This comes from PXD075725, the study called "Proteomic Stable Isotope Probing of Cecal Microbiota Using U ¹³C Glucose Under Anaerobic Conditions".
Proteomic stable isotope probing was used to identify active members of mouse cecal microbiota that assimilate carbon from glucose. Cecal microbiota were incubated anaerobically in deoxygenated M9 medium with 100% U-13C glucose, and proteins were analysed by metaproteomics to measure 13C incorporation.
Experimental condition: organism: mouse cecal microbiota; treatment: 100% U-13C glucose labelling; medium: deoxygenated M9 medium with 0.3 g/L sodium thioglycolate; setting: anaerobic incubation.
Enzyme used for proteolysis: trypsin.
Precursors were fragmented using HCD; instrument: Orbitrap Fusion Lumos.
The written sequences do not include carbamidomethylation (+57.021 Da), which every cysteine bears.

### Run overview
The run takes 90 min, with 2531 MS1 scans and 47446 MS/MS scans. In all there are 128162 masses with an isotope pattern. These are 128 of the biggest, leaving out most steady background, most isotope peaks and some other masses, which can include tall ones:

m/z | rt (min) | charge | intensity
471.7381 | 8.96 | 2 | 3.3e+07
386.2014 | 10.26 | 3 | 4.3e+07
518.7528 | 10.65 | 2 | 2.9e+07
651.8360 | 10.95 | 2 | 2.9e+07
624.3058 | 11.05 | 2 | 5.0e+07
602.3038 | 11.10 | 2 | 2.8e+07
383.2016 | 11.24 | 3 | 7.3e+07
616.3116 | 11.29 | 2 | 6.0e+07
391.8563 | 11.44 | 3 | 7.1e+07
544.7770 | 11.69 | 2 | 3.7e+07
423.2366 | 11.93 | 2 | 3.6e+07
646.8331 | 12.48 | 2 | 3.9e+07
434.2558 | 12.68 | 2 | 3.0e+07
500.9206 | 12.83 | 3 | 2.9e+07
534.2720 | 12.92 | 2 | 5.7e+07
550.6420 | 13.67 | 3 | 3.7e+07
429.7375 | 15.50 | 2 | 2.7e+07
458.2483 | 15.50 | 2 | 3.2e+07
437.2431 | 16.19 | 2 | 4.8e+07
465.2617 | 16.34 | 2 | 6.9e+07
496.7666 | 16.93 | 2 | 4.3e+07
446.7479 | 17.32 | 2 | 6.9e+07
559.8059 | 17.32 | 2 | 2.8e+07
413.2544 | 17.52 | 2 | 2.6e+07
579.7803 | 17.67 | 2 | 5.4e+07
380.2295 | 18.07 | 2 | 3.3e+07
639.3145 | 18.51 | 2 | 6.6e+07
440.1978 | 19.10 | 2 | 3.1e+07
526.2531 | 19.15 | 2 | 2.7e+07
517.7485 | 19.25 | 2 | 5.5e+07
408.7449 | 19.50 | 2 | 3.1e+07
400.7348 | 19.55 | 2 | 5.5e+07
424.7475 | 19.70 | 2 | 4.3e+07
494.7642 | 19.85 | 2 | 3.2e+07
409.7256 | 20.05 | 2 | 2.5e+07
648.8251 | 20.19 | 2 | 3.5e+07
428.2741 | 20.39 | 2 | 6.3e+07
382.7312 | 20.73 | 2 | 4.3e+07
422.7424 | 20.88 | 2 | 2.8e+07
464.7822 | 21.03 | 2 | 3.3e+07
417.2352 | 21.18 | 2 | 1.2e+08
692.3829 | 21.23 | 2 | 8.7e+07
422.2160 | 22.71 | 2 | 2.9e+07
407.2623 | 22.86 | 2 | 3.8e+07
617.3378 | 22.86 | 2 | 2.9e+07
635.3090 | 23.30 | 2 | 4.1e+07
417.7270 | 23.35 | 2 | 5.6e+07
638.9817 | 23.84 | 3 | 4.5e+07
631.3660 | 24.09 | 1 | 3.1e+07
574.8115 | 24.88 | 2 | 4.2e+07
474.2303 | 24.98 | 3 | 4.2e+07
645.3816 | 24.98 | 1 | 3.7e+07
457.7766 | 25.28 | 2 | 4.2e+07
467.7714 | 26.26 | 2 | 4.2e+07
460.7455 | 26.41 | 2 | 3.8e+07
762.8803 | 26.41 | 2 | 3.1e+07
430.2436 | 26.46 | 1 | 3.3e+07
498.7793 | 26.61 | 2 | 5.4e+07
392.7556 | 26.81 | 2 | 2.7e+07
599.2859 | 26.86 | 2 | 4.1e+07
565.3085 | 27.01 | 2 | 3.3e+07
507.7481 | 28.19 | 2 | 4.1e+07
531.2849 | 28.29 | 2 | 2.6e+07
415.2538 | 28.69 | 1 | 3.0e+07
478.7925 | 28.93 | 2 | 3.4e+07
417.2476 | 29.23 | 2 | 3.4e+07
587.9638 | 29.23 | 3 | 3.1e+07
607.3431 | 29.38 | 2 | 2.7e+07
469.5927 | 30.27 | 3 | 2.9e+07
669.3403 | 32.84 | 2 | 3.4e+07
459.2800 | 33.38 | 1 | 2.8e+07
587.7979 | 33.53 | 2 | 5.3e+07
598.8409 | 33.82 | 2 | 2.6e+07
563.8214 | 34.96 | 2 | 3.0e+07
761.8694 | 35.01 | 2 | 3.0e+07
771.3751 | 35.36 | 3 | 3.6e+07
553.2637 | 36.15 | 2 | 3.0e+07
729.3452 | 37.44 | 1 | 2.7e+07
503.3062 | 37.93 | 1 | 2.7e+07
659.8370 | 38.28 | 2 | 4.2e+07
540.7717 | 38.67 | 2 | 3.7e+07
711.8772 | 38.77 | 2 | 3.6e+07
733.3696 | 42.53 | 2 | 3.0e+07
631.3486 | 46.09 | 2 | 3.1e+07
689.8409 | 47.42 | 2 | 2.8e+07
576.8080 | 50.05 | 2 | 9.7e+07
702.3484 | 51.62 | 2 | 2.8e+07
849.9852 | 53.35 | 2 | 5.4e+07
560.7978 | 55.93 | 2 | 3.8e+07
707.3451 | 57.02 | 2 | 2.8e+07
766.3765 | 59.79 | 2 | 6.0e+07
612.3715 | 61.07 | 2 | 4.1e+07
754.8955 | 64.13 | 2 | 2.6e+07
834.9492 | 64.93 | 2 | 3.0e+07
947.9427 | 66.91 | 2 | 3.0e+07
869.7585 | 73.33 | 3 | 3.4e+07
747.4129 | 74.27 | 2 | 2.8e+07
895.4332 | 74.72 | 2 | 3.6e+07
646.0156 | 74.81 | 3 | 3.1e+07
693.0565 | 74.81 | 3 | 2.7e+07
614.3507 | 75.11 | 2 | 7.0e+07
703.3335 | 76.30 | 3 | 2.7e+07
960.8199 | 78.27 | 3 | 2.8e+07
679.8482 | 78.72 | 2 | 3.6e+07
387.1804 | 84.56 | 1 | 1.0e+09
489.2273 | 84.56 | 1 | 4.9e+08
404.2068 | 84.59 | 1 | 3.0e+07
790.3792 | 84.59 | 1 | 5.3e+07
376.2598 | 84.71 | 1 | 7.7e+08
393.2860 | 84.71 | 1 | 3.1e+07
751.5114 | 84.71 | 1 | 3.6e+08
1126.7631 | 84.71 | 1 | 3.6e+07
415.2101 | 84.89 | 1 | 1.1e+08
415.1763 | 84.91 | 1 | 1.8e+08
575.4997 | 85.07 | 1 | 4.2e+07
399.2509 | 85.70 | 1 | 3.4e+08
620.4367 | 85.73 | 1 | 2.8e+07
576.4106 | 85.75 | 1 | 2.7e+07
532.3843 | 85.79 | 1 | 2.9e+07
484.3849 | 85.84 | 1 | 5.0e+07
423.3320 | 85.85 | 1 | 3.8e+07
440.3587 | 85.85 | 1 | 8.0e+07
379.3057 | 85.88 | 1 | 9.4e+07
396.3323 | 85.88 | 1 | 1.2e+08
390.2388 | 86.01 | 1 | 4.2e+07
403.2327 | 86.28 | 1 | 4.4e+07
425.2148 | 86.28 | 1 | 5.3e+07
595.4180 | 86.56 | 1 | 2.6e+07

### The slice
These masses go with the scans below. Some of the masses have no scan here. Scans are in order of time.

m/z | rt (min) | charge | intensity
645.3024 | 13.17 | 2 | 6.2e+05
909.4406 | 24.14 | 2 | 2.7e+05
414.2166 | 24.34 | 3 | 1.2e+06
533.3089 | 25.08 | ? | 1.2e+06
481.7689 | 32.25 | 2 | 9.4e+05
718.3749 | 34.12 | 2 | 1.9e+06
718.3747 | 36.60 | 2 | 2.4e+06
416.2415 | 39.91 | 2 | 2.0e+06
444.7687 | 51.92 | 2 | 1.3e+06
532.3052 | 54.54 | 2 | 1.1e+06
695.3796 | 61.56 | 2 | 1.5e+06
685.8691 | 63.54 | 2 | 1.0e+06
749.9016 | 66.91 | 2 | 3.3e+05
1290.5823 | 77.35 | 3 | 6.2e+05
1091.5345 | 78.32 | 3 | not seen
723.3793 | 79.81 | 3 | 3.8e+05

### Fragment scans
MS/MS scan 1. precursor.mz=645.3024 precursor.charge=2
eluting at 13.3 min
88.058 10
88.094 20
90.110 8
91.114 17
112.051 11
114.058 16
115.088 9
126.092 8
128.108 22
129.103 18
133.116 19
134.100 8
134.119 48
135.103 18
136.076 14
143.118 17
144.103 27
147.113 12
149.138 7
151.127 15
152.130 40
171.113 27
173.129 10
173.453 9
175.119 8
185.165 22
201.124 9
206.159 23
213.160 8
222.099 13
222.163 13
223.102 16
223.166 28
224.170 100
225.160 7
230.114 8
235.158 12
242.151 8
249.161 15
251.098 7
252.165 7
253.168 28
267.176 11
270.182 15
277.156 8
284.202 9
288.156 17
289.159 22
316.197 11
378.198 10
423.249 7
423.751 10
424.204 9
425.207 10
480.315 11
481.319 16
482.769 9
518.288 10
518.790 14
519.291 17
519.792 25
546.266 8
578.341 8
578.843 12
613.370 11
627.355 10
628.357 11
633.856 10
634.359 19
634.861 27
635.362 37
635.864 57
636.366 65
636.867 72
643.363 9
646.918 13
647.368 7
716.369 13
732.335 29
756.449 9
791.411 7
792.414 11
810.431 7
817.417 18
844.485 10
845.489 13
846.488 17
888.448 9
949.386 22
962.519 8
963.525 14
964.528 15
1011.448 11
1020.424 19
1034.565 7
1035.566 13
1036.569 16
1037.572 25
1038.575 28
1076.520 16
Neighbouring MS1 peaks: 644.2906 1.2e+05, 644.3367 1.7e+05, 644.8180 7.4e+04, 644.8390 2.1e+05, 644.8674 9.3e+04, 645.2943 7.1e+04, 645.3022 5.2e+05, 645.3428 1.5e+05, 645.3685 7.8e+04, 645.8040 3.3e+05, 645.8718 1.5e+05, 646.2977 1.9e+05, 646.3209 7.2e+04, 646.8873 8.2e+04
Shortlist: {"VAVAGCPNDCVK": "90%"}
Fragment matches:
129.103 → y1-18
143.118 → a2
147.113 → y1
171.113 → b2
270.182 → b3
732.335 → y6
949.386 → y8
1020.424 → y9

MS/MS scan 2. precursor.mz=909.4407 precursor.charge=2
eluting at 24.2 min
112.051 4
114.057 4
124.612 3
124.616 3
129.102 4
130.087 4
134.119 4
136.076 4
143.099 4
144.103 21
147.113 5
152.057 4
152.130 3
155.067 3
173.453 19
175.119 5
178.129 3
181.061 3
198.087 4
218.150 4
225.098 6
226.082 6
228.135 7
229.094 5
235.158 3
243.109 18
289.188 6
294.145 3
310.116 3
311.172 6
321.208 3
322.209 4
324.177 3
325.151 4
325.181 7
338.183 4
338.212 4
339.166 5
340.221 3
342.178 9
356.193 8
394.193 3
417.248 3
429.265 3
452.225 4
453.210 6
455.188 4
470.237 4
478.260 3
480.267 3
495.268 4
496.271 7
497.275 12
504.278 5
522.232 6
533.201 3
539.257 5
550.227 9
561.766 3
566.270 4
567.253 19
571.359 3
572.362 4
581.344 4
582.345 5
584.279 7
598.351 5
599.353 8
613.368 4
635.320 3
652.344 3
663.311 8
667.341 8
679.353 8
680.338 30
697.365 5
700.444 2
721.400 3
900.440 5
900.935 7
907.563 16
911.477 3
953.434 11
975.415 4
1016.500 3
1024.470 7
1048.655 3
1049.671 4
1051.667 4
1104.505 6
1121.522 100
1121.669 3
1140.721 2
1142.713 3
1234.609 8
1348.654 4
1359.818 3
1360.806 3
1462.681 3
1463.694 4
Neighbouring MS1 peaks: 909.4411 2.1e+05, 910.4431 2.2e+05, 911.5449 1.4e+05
Shortlist: {"QNINNLPAGNDYSQAAK": "99%"}
Fragment matches:
129.102 → y1-18
130.087 → y1-17
136.076 → imm. Y
147.113 → y1
218.150 → y2
225.098 → b2-18
226.082 → b2-17
228.135 → NI internal
229.094 → NN internal
243.109 → b2
289.188 → y3
338.183 → b3-18
339.166 → b3-17
342.178 → NIN internal
356.193 → b3
417.248 → y4
452.225 → b4-18
453.210 → b4-17
455.188 → PAGND internal
470.237 → b4
504.278 → y5
566.270 → b5-18
567.253 → b5-17
584.279 → b5
667.341 → y6
679.353 → b6-18
680.338 → b6-17
697.365 → b6
900.440 → parent-18^2
900.935 → parent-17^2
953.434 → y9
1024.470 → y10
1104.505 → y11-17
1121.522 → y11
1234.609 → y12
1348.654 → y13
1462.681 → y14
1463.694 → y14 iso1

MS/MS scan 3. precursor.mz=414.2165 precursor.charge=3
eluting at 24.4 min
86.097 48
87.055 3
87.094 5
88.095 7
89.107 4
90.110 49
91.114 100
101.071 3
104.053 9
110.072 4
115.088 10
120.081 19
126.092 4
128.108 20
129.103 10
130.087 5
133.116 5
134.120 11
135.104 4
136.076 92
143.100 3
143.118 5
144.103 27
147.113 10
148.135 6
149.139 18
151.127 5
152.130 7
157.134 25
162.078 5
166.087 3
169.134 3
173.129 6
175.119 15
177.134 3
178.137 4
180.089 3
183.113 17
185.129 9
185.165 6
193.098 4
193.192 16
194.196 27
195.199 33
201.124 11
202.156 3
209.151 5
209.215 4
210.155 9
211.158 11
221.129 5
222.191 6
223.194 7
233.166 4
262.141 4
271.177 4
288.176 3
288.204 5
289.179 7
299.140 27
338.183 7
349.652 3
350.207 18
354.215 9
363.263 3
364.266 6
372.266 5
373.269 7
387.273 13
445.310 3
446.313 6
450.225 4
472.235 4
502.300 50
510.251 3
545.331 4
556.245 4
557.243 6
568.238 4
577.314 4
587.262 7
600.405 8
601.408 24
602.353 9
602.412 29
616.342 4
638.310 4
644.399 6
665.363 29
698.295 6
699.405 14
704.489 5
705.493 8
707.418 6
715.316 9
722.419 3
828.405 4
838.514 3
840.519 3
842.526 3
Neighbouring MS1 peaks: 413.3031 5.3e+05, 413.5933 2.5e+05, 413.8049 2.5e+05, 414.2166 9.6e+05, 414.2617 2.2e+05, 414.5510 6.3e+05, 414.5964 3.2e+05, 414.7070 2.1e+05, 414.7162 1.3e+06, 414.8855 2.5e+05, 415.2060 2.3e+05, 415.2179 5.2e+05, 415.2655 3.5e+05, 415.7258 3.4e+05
Shortlist: {"EVIALQDMGHK": "90%"}
Fragment matches:
86.097 → imm. L/I
101.071 → imm. Q
104.053 → imm. M
110.072 → imm. H
129.103 → y1-18
130.087 → y1-17
147.113 → y1
201.124 → a2
338.183 → y9^3
349.652 → y6-17^2
450.225 → y8^2
472.235 → y4
587.262 → y5
698.295 → y6-17
715.316 → y6
828.405 → y7

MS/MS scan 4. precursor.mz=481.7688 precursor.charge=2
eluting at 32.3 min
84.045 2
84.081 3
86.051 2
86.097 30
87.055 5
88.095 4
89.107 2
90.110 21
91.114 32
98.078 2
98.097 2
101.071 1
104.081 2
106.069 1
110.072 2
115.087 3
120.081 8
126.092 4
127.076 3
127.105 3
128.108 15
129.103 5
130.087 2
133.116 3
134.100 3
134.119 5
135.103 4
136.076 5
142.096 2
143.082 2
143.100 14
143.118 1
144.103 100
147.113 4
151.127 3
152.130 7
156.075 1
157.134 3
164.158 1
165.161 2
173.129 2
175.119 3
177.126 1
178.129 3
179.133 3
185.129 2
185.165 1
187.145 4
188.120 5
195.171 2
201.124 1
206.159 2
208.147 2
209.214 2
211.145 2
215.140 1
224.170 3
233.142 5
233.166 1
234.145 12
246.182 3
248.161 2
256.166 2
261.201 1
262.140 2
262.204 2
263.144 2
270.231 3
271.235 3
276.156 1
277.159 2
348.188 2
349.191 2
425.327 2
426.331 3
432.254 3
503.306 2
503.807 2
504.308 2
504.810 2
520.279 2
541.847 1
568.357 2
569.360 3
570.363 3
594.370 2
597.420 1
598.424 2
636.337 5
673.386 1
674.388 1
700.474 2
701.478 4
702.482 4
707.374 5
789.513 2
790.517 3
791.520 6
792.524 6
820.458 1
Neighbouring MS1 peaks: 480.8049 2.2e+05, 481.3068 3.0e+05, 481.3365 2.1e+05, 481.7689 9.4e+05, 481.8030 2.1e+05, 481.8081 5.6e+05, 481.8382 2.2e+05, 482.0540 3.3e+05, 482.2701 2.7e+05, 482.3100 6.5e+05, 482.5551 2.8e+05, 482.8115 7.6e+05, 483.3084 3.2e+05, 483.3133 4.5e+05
Shortlist: {"AALAGFADVK": "90%"}
Fragment matches:
84.081 → imm. K-17
86.097 → imm. L/I
115.087 → a2
120.081 → imm. F
129.103 → y1-18
130.087 → y1-17
143.082 → b2
147.113 → y1
246.182 → y2
256.166 → b3
636.337 → y6
707.374 → y7
820.458 → y8

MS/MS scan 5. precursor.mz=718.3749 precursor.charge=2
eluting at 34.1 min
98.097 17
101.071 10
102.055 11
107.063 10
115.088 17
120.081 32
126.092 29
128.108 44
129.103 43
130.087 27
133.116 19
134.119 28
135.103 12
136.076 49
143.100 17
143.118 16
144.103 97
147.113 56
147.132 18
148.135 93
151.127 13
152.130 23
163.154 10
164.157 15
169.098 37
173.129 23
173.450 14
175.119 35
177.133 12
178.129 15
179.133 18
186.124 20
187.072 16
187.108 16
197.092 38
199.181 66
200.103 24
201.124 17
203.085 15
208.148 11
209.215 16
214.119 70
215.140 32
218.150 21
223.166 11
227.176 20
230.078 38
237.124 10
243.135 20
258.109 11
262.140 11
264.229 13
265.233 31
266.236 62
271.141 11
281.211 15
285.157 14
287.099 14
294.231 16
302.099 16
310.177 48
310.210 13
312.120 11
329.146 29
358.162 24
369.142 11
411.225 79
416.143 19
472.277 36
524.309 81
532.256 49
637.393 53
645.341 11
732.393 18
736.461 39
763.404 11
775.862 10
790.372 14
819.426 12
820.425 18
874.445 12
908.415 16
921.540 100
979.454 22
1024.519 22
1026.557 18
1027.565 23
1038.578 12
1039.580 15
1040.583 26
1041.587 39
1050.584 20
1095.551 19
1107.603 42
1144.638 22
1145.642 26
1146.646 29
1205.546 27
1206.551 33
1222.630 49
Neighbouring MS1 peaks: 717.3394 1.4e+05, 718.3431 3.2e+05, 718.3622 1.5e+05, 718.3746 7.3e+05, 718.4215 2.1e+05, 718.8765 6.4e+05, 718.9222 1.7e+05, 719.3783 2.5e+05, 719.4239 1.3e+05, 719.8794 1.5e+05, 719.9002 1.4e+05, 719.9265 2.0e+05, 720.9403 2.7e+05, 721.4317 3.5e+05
Shortlist: not identified

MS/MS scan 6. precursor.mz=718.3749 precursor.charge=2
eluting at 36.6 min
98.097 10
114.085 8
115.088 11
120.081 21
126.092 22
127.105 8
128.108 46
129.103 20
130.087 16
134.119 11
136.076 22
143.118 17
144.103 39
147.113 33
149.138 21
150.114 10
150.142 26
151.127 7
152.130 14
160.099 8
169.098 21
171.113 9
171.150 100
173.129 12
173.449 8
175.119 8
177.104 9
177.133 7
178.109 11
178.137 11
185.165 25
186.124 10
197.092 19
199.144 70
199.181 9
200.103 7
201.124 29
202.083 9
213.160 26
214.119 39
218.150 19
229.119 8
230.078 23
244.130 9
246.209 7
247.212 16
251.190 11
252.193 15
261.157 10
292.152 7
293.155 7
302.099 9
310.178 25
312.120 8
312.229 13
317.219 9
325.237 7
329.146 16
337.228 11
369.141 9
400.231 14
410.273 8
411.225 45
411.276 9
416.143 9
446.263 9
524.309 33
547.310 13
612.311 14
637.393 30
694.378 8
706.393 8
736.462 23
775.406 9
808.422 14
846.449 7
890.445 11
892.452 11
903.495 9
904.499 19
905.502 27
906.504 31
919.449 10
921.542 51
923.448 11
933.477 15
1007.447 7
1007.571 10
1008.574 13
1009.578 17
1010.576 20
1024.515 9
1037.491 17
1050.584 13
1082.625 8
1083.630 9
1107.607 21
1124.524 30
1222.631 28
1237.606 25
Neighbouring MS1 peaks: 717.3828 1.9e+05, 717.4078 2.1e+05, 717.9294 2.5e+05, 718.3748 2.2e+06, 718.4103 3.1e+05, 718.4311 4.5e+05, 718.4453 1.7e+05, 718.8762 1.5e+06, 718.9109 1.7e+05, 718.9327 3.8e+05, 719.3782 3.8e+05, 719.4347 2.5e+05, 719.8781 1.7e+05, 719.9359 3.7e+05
Shortlist: no confident match

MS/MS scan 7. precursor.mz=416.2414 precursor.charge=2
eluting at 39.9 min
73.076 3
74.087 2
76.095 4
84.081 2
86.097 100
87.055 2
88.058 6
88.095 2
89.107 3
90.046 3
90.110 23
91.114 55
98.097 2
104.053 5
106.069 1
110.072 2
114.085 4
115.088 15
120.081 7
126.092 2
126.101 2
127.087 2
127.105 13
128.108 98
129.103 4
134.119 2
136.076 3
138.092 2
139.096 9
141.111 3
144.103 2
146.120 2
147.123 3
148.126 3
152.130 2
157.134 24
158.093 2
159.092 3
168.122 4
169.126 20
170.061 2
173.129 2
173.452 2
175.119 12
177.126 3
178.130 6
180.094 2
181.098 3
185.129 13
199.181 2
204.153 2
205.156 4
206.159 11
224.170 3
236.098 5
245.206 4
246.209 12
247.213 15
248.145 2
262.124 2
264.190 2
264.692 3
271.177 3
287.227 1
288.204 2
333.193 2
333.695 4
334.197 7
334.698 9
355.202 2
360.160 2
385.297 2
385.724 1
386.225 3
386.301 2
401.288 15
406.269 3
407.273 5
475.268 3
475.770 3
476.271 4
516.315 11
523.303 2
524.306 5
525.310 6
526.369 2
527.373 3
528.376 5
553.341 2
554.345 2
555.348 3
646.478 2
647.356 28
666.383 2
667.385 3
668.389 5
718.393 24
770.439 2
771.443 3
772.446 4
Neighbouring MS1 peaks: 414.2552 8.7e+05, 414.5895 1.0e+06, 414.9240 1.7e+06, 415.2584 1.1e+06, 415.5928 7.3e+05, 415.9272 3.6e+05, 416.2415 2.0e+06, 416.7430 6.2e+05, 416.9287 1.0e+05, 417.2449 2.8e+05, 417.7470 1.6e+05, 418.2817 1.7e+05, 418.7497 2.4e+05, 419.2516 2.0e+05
Shortlist: {"IAMDLLR": "90%"}
Fragment matches:
86.097 → imm. L/I
104.053 → imm. M
157.134 → a2
158.093 → y1-17
175.119 → y1
185.129 → b2
271.177 → y2-17
288.204 → y2
360.160 → MDL internal
401.288 → y3
516.315 → y4
647.356 → y5
718.393 → y6

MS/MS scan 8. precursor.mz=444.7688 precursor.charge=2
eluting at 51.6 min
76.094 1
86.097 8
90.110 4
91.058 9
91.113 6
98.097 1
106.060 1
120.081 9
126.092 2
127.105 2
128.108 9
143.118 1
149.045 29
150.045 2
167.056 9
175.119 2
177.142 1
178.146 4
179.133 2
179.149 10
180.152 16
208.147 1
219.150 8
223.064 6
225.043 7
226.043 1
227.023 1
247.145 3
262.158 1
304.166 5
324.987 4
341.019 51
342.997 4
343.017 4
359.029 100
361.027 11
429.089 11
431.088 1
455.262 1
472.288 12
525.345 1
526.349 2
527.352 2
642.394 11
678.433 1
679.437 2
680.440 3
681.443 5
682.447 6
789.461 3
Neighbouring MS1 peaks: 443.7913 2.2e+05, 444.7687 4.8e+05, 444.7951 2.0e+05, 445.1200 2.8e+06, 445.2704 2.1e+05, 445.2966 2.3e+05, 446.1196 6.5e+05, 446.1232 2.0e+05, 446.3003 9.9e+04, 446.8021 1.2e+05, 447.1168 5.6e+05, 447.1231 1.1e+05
Shortlist: {"VFGIPSLR": "95%"}
Fragment matches:
86.097 → imm. L/I
120.081 → imm. F
175.119 → y1
219.150 → a2
247.145 → b2
304.166 → b3
455.262 → y4-17
472.288 → y4
642.394 → y6
789.461 → y7

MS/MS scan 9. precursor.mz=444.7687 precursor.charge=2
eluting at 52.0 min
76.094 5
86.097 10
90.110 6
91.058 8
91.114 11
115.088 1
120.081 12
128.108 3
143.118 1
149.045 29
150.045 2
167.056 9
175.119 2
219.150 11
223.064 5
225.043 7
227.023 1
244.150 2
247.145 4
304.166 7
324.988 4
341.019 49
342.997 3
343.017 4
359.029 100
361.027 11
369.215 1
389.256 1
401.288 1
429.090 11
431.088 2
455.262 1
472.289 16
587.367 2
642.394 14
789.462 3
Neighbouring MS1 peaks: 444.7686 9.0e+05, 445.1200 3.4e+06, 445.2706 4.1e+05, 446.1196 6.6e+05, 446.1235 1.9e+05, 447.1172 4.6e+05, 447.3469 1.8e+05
Same precursor as scan 8 and at about the same time. The peaks in common include that scan's b2, b3, y1, y4, y6 and y7.
Shortlist: {"VFGIPSLR": "99%"}
Fragment matches:
86.097 → imm. L/I
120.081 → imm. F
175.119 → y1
219.150 → a2
247.145 → b2
304.166 → b3
455.262 → y4-17
472.289 → y4
642.394 → y6
789.462 → y7

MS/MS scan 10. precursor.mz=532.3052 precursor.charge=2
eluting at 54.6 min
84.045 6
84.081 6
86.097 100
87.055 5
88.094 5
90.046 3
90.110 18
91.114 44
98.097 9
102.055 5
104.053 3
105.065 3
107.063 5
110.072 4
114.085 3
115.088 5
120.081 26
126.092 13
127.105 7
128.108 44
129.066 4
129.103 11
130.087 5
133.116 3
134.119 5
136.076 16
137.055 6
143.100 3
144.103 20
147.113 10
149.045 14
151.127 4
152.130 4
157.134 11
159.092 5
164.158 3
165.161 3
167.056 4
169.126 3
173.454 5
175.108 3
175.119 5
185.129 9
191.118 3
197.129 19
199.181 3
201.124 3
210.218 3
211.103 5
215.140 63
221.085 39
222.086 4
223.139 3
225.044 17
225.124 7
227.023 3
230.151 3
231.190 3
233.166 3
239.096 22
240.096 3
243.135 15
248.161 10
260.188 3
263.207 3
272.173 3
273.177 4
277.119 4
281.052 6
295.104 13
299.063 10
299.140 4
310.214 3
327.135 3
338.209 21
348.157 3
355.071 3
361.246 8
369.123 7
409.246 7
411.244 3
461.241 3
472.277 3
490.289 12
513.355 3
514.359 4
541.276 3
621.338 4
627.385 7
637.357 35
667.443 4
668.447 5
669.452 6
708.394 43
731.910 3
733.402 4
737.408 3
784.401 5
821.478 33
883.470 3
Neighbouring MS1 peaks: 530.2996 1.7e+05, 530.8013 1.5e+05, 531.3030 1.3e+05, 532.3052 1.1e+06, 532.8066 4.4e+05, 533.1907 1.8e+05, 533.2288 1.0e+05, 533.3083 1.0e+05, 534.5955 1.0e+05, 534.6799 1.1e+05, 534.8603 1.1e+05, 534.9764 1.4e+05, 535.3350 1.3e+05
Shortlist: {"EILAFELTK": "99%"}
Fragment matches:
84.045 → imm. E-18
84.081 → imm. K-17
86.097 → imm. L/I
102.055 → a1
120.081 → imm. F
129.103 → y1-18
130.087 → y1-17
147.113 → y1
157.134 → LA-28 internal
185.129 → LA internal
215.140 → a2
225.124 → b2-18
230.151 → y2-18
243.135 → b2
248.161 → y2
277.119 → FE internal
338.209 → b3-18
348.157 → AFE internal
361.246 → y3
409.246 → b4-18
411.244 → y7^2
461.241 → LAFE internal
472.277 → y4-18
490.289 → y4
637.357 → y5
708.394 → y6
821.478 → y7

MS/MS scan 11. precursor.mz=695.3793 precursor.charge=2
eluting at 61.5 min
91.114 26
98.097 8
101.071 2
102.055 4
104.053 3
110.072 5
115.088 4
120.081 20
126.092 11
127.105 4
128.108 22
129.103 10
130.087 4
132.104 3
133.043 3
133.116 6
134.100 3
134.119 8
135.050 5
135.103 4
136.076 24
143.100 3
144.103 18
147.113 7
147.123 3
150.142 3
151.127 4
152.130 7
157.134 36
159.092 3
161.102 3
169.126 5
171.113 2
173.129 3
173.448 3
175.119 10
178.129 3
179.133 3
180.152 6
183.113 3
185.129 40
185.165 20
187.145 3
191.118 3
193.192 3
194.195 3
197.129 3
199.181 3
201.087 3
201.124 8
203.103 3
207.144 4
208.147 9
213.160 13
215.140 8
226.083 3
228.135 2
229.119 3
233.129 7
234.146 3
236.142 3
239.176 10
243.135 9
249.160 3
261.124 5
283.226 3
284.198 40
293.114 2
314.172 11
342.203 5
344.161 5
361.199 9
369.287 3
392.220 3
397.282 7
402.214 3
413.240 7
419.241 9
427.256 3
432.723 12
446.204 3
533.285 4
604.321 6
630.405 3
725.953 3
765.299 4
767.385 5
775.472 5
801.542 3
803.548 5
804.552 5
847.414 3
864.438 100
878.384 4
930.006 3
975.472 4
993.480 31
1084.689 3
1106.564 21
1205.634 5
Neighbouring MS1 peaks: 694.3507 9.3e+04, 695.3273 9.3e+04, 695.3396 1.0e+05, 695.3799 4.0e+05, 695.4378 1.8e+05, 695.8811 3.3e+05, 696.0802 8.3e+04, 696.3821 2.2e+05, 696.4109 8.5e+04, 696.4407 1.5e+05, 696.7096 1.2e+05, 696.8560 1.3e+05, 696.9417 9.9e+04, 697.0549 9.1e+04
Shortlist: {"ALVIEPYANPFR": "99%"}
Fragment matches:
102.055 → imm. E
120.081 → imm. F
136.076 → imm. Y
157.134 → a2
175.119 → y1
185.129 → b2
185.165 → LV-28 internal
213.160 → LV internal
215.140 → IE-28 internal
233.129 → PY-28 internal
243.135 → IE internal
261.124 → PY internal
284.198 → b3
342.203 → VIE internal
369.287 → a4
397.282 → b4
402.214 → y3-17
419.241 → y3
432.723 → y7^2
446.204 → PYAN internal
533.285 → y4
604.321 → y5
767.385 → y6
847.414 → y7-17
864.438 → y7
975.472 → y8-18
993.480 → y8
1106.564 → y9
1205.634 → y10

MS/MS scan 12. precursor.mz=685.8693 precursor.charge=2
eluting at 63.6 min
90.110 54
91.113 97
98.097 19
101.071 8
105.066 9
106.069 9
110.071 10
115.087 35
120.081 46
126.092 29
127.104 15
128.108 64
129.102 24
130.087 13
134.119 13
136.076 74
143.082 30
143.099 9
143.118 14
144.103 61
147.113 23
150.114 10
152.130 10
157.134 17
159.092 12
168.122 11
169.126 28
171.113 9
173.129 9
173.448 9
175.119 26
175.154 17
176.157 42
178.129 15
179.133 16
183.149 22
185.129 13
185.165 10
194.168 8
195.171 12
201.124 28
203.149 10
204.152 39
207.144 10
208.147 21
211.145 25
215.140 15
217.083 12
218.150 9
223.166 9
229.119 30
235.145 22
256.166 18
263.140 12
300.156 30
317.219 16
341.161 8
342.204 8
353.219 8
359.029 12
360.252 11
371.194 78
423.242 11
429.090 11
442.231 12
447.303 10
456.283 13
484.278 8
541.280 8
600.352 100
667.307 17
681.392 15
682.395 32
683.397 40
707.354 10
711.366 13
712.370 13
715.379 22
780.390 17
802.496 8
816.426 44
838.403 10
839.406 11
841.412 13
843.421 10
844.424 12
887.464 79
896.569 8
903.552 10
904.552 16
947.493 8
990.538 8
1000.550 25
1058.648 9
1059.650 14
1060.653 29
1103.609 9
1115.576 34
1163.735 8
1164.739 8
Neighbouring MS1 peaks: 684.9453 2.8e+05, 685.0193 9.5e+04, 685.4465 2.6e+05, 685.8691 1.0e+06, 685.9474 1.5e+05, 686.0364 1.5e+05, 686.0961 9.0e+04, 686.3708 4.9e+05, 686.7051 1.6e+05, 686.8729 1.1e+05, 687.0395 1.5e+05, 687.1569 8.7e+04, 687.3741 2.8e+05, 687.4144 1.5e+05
Shortlist: {"AALDIATDPWGIK": "99%"}
Fragment matches:
115.087 → a2
129.102 → y1-18
130.087 → y1-17
143.082 → b2
147.113 → y1
159.092 → imm. W
256.166 → b3
300.156 → ALD internal
317.219 → y3
341.161 → PWG internal
342.204 → LDI internal
371.194 → b4
456.283 → a5
484.278 → b5
600.352 → y5
715.379 → y6
816.426 → y7
887.464 → y8
1000.550 → y9
1115.576 → y10

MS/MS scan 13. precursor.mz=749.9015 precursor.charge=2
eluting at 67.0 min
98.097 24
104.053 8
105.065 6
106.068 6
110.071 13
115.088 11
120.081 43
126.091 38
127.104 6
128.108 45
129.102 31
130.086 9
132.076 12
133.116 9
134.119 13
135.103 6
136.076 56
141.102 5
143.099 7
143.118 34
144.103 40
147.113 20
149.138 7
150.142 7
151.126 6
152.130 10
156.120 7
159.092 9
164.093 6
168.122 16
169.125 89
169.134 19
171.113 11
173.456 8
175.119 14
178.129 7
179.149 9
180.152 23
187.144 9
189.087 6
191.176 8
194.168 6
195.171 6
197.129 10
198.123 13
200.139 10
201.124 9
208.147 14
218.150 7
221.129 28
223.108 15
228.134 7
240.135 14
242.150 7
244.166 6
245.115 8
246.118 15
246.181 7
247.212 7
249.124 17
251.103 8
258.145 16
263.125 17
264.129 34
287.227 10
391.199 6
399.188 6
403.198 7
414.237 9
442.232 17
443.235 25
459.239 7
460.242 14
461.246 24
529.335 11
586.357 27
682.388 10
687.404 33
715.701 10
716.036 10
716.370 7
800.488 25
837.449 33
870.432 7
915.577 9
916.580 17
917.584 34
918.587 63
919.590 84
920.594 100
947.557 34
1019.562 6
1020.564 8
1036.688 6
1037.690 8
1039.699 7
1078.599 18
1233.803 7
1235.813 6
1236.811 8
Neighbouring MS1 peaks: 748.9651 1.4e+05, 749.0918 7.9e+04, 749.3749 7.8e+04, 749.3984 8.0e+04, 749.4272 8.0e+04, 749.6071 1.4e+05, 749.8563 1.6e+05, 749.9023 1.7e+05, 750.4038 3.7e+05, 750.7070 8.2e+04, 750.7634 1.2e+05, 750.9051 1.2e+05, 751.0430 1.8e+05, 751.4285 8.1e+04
Shortlist: {"GISYMFLTGPSVVK": "99%"}
Fragment matches:
104.053 → imm. M
120.081 → imm. F
129.102 → y1-18
130.086 → y1-17
136.076 → imm. Y
143.118 → a2
147.113 → y1
171.113 → b2
240.135 → b3-18
246.181 → y2
258.145 → b3
403.198 → b4-18
529.335 → y5
586.357 → y6
687.404 → y7
800.488 → y8
947.557 → y9
1078.599 → y10

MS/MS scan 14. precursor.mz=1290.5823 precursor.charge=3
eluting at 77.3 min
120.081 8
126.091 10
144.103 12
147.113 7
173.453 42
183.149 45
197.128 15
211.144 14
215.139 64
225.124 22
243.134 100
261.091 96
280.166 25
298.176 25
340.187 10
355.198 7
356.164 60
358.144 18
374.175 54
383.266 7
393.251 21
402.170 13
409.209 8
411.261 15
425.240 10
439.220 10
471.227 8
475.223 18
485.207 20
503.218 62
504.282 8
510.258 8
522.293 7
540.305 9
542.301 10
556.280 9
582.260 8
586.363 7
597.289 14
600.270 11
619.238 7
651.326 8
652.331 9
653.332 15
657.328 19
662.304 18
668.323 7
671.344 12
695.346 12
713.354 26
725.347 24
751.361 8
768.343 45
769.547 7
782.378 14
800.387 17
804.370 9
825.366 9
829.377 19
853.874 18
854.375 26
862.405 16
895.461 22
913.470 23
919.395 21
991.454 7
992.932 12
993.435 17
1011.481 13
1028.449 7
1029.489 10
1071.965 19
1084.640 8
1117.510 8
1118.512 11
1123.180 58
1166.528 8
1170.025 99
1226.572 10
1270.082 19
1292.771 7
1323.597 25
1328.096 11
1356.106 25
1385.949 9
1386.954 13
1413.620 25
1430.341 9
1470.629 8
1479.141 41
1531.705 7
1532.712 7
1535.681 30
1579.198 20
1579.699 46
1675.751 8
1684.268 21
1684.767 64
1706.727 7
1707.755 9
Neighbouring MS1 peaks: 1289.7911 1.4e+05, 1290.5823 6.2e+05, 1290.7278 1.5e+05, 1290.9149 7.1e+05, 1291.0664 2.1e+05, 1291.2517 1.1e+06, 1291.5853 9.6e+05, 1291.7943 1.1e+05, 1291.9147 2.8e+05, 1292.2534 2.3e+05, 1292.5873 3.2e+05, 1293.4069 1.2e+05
Shortlist: {"ELMEPISIMDGDSLPVSAFMGNPDGQFEHGASAYEK": "99%"}
Fragment matches:
120.081 → imm. F
147.113 → y1
183.149 → PI-28 internal
197.128 → PV internal
211.144 → PI internal
215.139 → a2
225.124 → b2-18
243.134 → b2
261.091 → ME internal
280.166 → PIS-18 internal
298.176 → PIS internal
340.187 → EPI internal
355.198 → PVSA internal
356.164 → b3-18
358.144 → MEP internal
374.175 → b3
411.261 → PISI internal
439.220 → y3
471.227 → LMEP internal
475.223 → a4
485.207 → b4-18
503.218 → b4
510.258 → y4
542.301 → PISIM internal
582.260 → b5-18
597.289 → y5
600.270 → b5
657.328 → PISIMD internal
662.304 → y12^2
668.323 → y6
695.346 → b6-18
713.354 → b6
725.347 → y7
768.343 → y14^2
782.378 → b7-18
800.387 → b7
825.366 → y15^2
853.874 → y16^2
854.375 → y16^2 iso1
862.405 → y8
895.461 → b8-18
913.470 → b8
919.395 → y17^2
991.454 → y9
992.932 → y18^2
993.435 → y18^2 iso1
1028.449 → y19^2
1071.965 → y20^2
1170.025 → y22^2
1226.572 → y23^2
1270.082 → y24^2
1323.597 → y12
1356.106 → y26^2
1413.620 → y27^2
1470.629 → y28-17^2
1479.141 → y28^2
1531.705 → b14
1532.712 → b14 iso1
1535.681 → y14
1579.198 → y30^2
1579.699 → y30^2 iso1
1675.751 → y32-17^2
1684.268 → y32^2
1684.767 → y32^2 iso1
1707.755 → b33-17^2

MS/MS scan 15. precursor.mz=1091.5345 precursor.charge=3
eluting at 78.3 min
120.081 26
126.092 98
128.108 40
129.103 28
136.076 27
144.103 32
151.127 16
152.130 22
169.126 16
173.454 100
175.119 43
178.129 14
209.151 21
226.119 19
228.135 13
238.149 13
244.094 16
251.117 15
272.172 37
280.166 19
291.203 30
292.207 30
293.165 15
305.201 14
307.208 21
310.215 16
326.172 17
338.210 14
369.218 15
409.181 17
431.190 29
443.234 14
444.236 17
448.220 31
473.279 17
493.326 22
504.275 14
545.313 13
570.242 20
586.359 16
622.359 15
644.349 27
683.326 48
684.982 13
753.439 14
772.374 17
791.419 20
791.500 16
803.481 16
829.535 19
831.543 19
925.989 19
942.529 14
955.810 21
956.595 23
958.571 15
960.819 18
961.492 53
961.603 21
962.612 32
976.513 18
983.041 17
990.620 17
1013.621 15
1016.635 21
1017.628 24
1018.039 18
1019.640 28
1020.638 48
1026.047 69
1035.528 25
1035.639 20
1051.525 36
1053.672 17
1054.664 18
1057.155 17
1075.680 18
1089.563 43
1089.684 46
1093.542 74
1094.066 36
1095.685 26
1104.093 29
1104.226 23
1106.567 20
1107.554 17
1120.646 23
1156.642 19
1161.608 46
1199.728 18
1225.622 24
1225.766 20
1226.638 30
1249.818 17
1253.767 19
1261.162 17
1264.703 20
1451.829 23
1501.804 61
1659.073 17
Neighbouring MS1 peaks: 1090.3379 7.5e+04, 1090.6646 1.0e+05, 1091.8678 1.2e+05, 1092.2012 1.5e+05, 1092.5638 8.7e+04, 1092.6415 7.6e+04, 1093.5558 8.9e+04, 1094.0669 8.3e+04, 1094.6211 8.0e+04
Shortlist: none found

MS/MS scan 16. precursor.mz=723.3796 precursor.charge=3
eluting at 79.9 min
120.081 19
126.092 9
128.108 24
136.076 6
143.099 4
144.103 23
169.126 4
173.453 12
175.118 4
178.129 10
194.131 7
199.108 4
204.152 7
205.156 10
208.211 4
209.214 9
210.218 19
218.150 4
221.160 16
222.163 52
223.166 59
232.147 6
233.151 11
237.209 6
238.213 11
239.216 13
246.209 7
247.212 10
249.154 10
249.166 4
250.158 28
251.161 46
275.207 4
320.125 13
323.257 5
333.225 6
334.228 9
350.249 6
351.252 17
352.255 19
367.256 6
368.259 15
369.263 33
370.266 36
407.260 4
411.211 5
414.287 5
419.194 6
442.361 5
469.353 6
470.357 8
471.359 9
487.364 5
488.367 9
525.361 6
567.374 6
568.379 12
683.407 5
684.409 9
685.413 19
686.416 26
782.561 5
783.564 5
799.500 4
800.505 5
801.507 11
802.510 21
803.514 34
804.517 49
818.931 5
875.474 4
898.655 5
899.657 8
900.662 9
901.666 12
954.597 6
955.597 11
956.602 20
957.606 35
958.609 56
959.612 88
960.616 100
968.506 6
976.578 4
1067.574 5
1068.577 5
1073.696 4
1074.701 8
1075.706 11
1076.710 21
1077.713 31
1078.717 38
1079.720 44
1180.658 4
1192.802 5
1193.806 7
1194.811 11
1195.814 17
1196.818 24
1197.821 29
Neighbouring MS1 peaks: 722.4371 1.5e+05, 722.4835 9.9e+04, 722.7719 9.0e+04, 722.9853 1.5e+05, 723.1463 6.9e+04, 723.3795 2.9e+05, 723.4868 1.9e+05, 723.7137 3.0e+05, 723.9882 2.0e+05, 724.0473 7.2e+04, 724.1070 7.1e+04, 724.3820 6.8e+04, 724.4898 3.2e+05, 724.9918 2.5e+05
Shortlist: {"DGFVIGEGAAALVLEELEHAK": "90%"}
Fragment matches:
120.081 → imm. F
218.150 → y2
320.125 → b3
419.194 → b4
818.931 → y16^2
875.474 → y17^2
968.506 → y8
1067.574 → y9
1068.577 → y9 iso1
1180.658 → y10

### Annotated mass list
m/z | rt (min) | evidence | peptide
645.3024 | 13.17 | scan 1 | VAVAGCPNDCVK
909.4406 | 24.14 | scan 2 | QNINNLPAGNDYSQAAK
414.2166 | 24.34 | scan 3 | EVIALQDMGHK
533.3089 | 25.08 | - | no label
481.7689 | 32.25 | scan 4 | AALAGFADVK
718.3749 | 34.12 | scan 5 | no label
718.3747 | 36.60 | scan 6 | no label
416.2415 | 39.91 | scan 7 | IAMDLLR
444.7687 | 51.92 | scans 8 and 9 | VFGIPSLR
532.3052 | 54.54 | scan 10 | EILAFELTK
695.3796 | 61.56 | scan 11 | ALVIEPYANPFR
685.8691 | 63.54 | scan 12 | AALDIATDPWGIK
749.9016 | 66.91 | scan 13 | GISYMFLTGPSVVK
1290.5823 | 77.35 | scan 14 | ELMEPISIMDGDSLPVSAFMGNPDGQFEHGASAYEK
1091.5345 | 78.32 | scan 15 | no label
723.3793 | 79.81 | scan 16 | DGFVIGEGAAALVLEELEHAK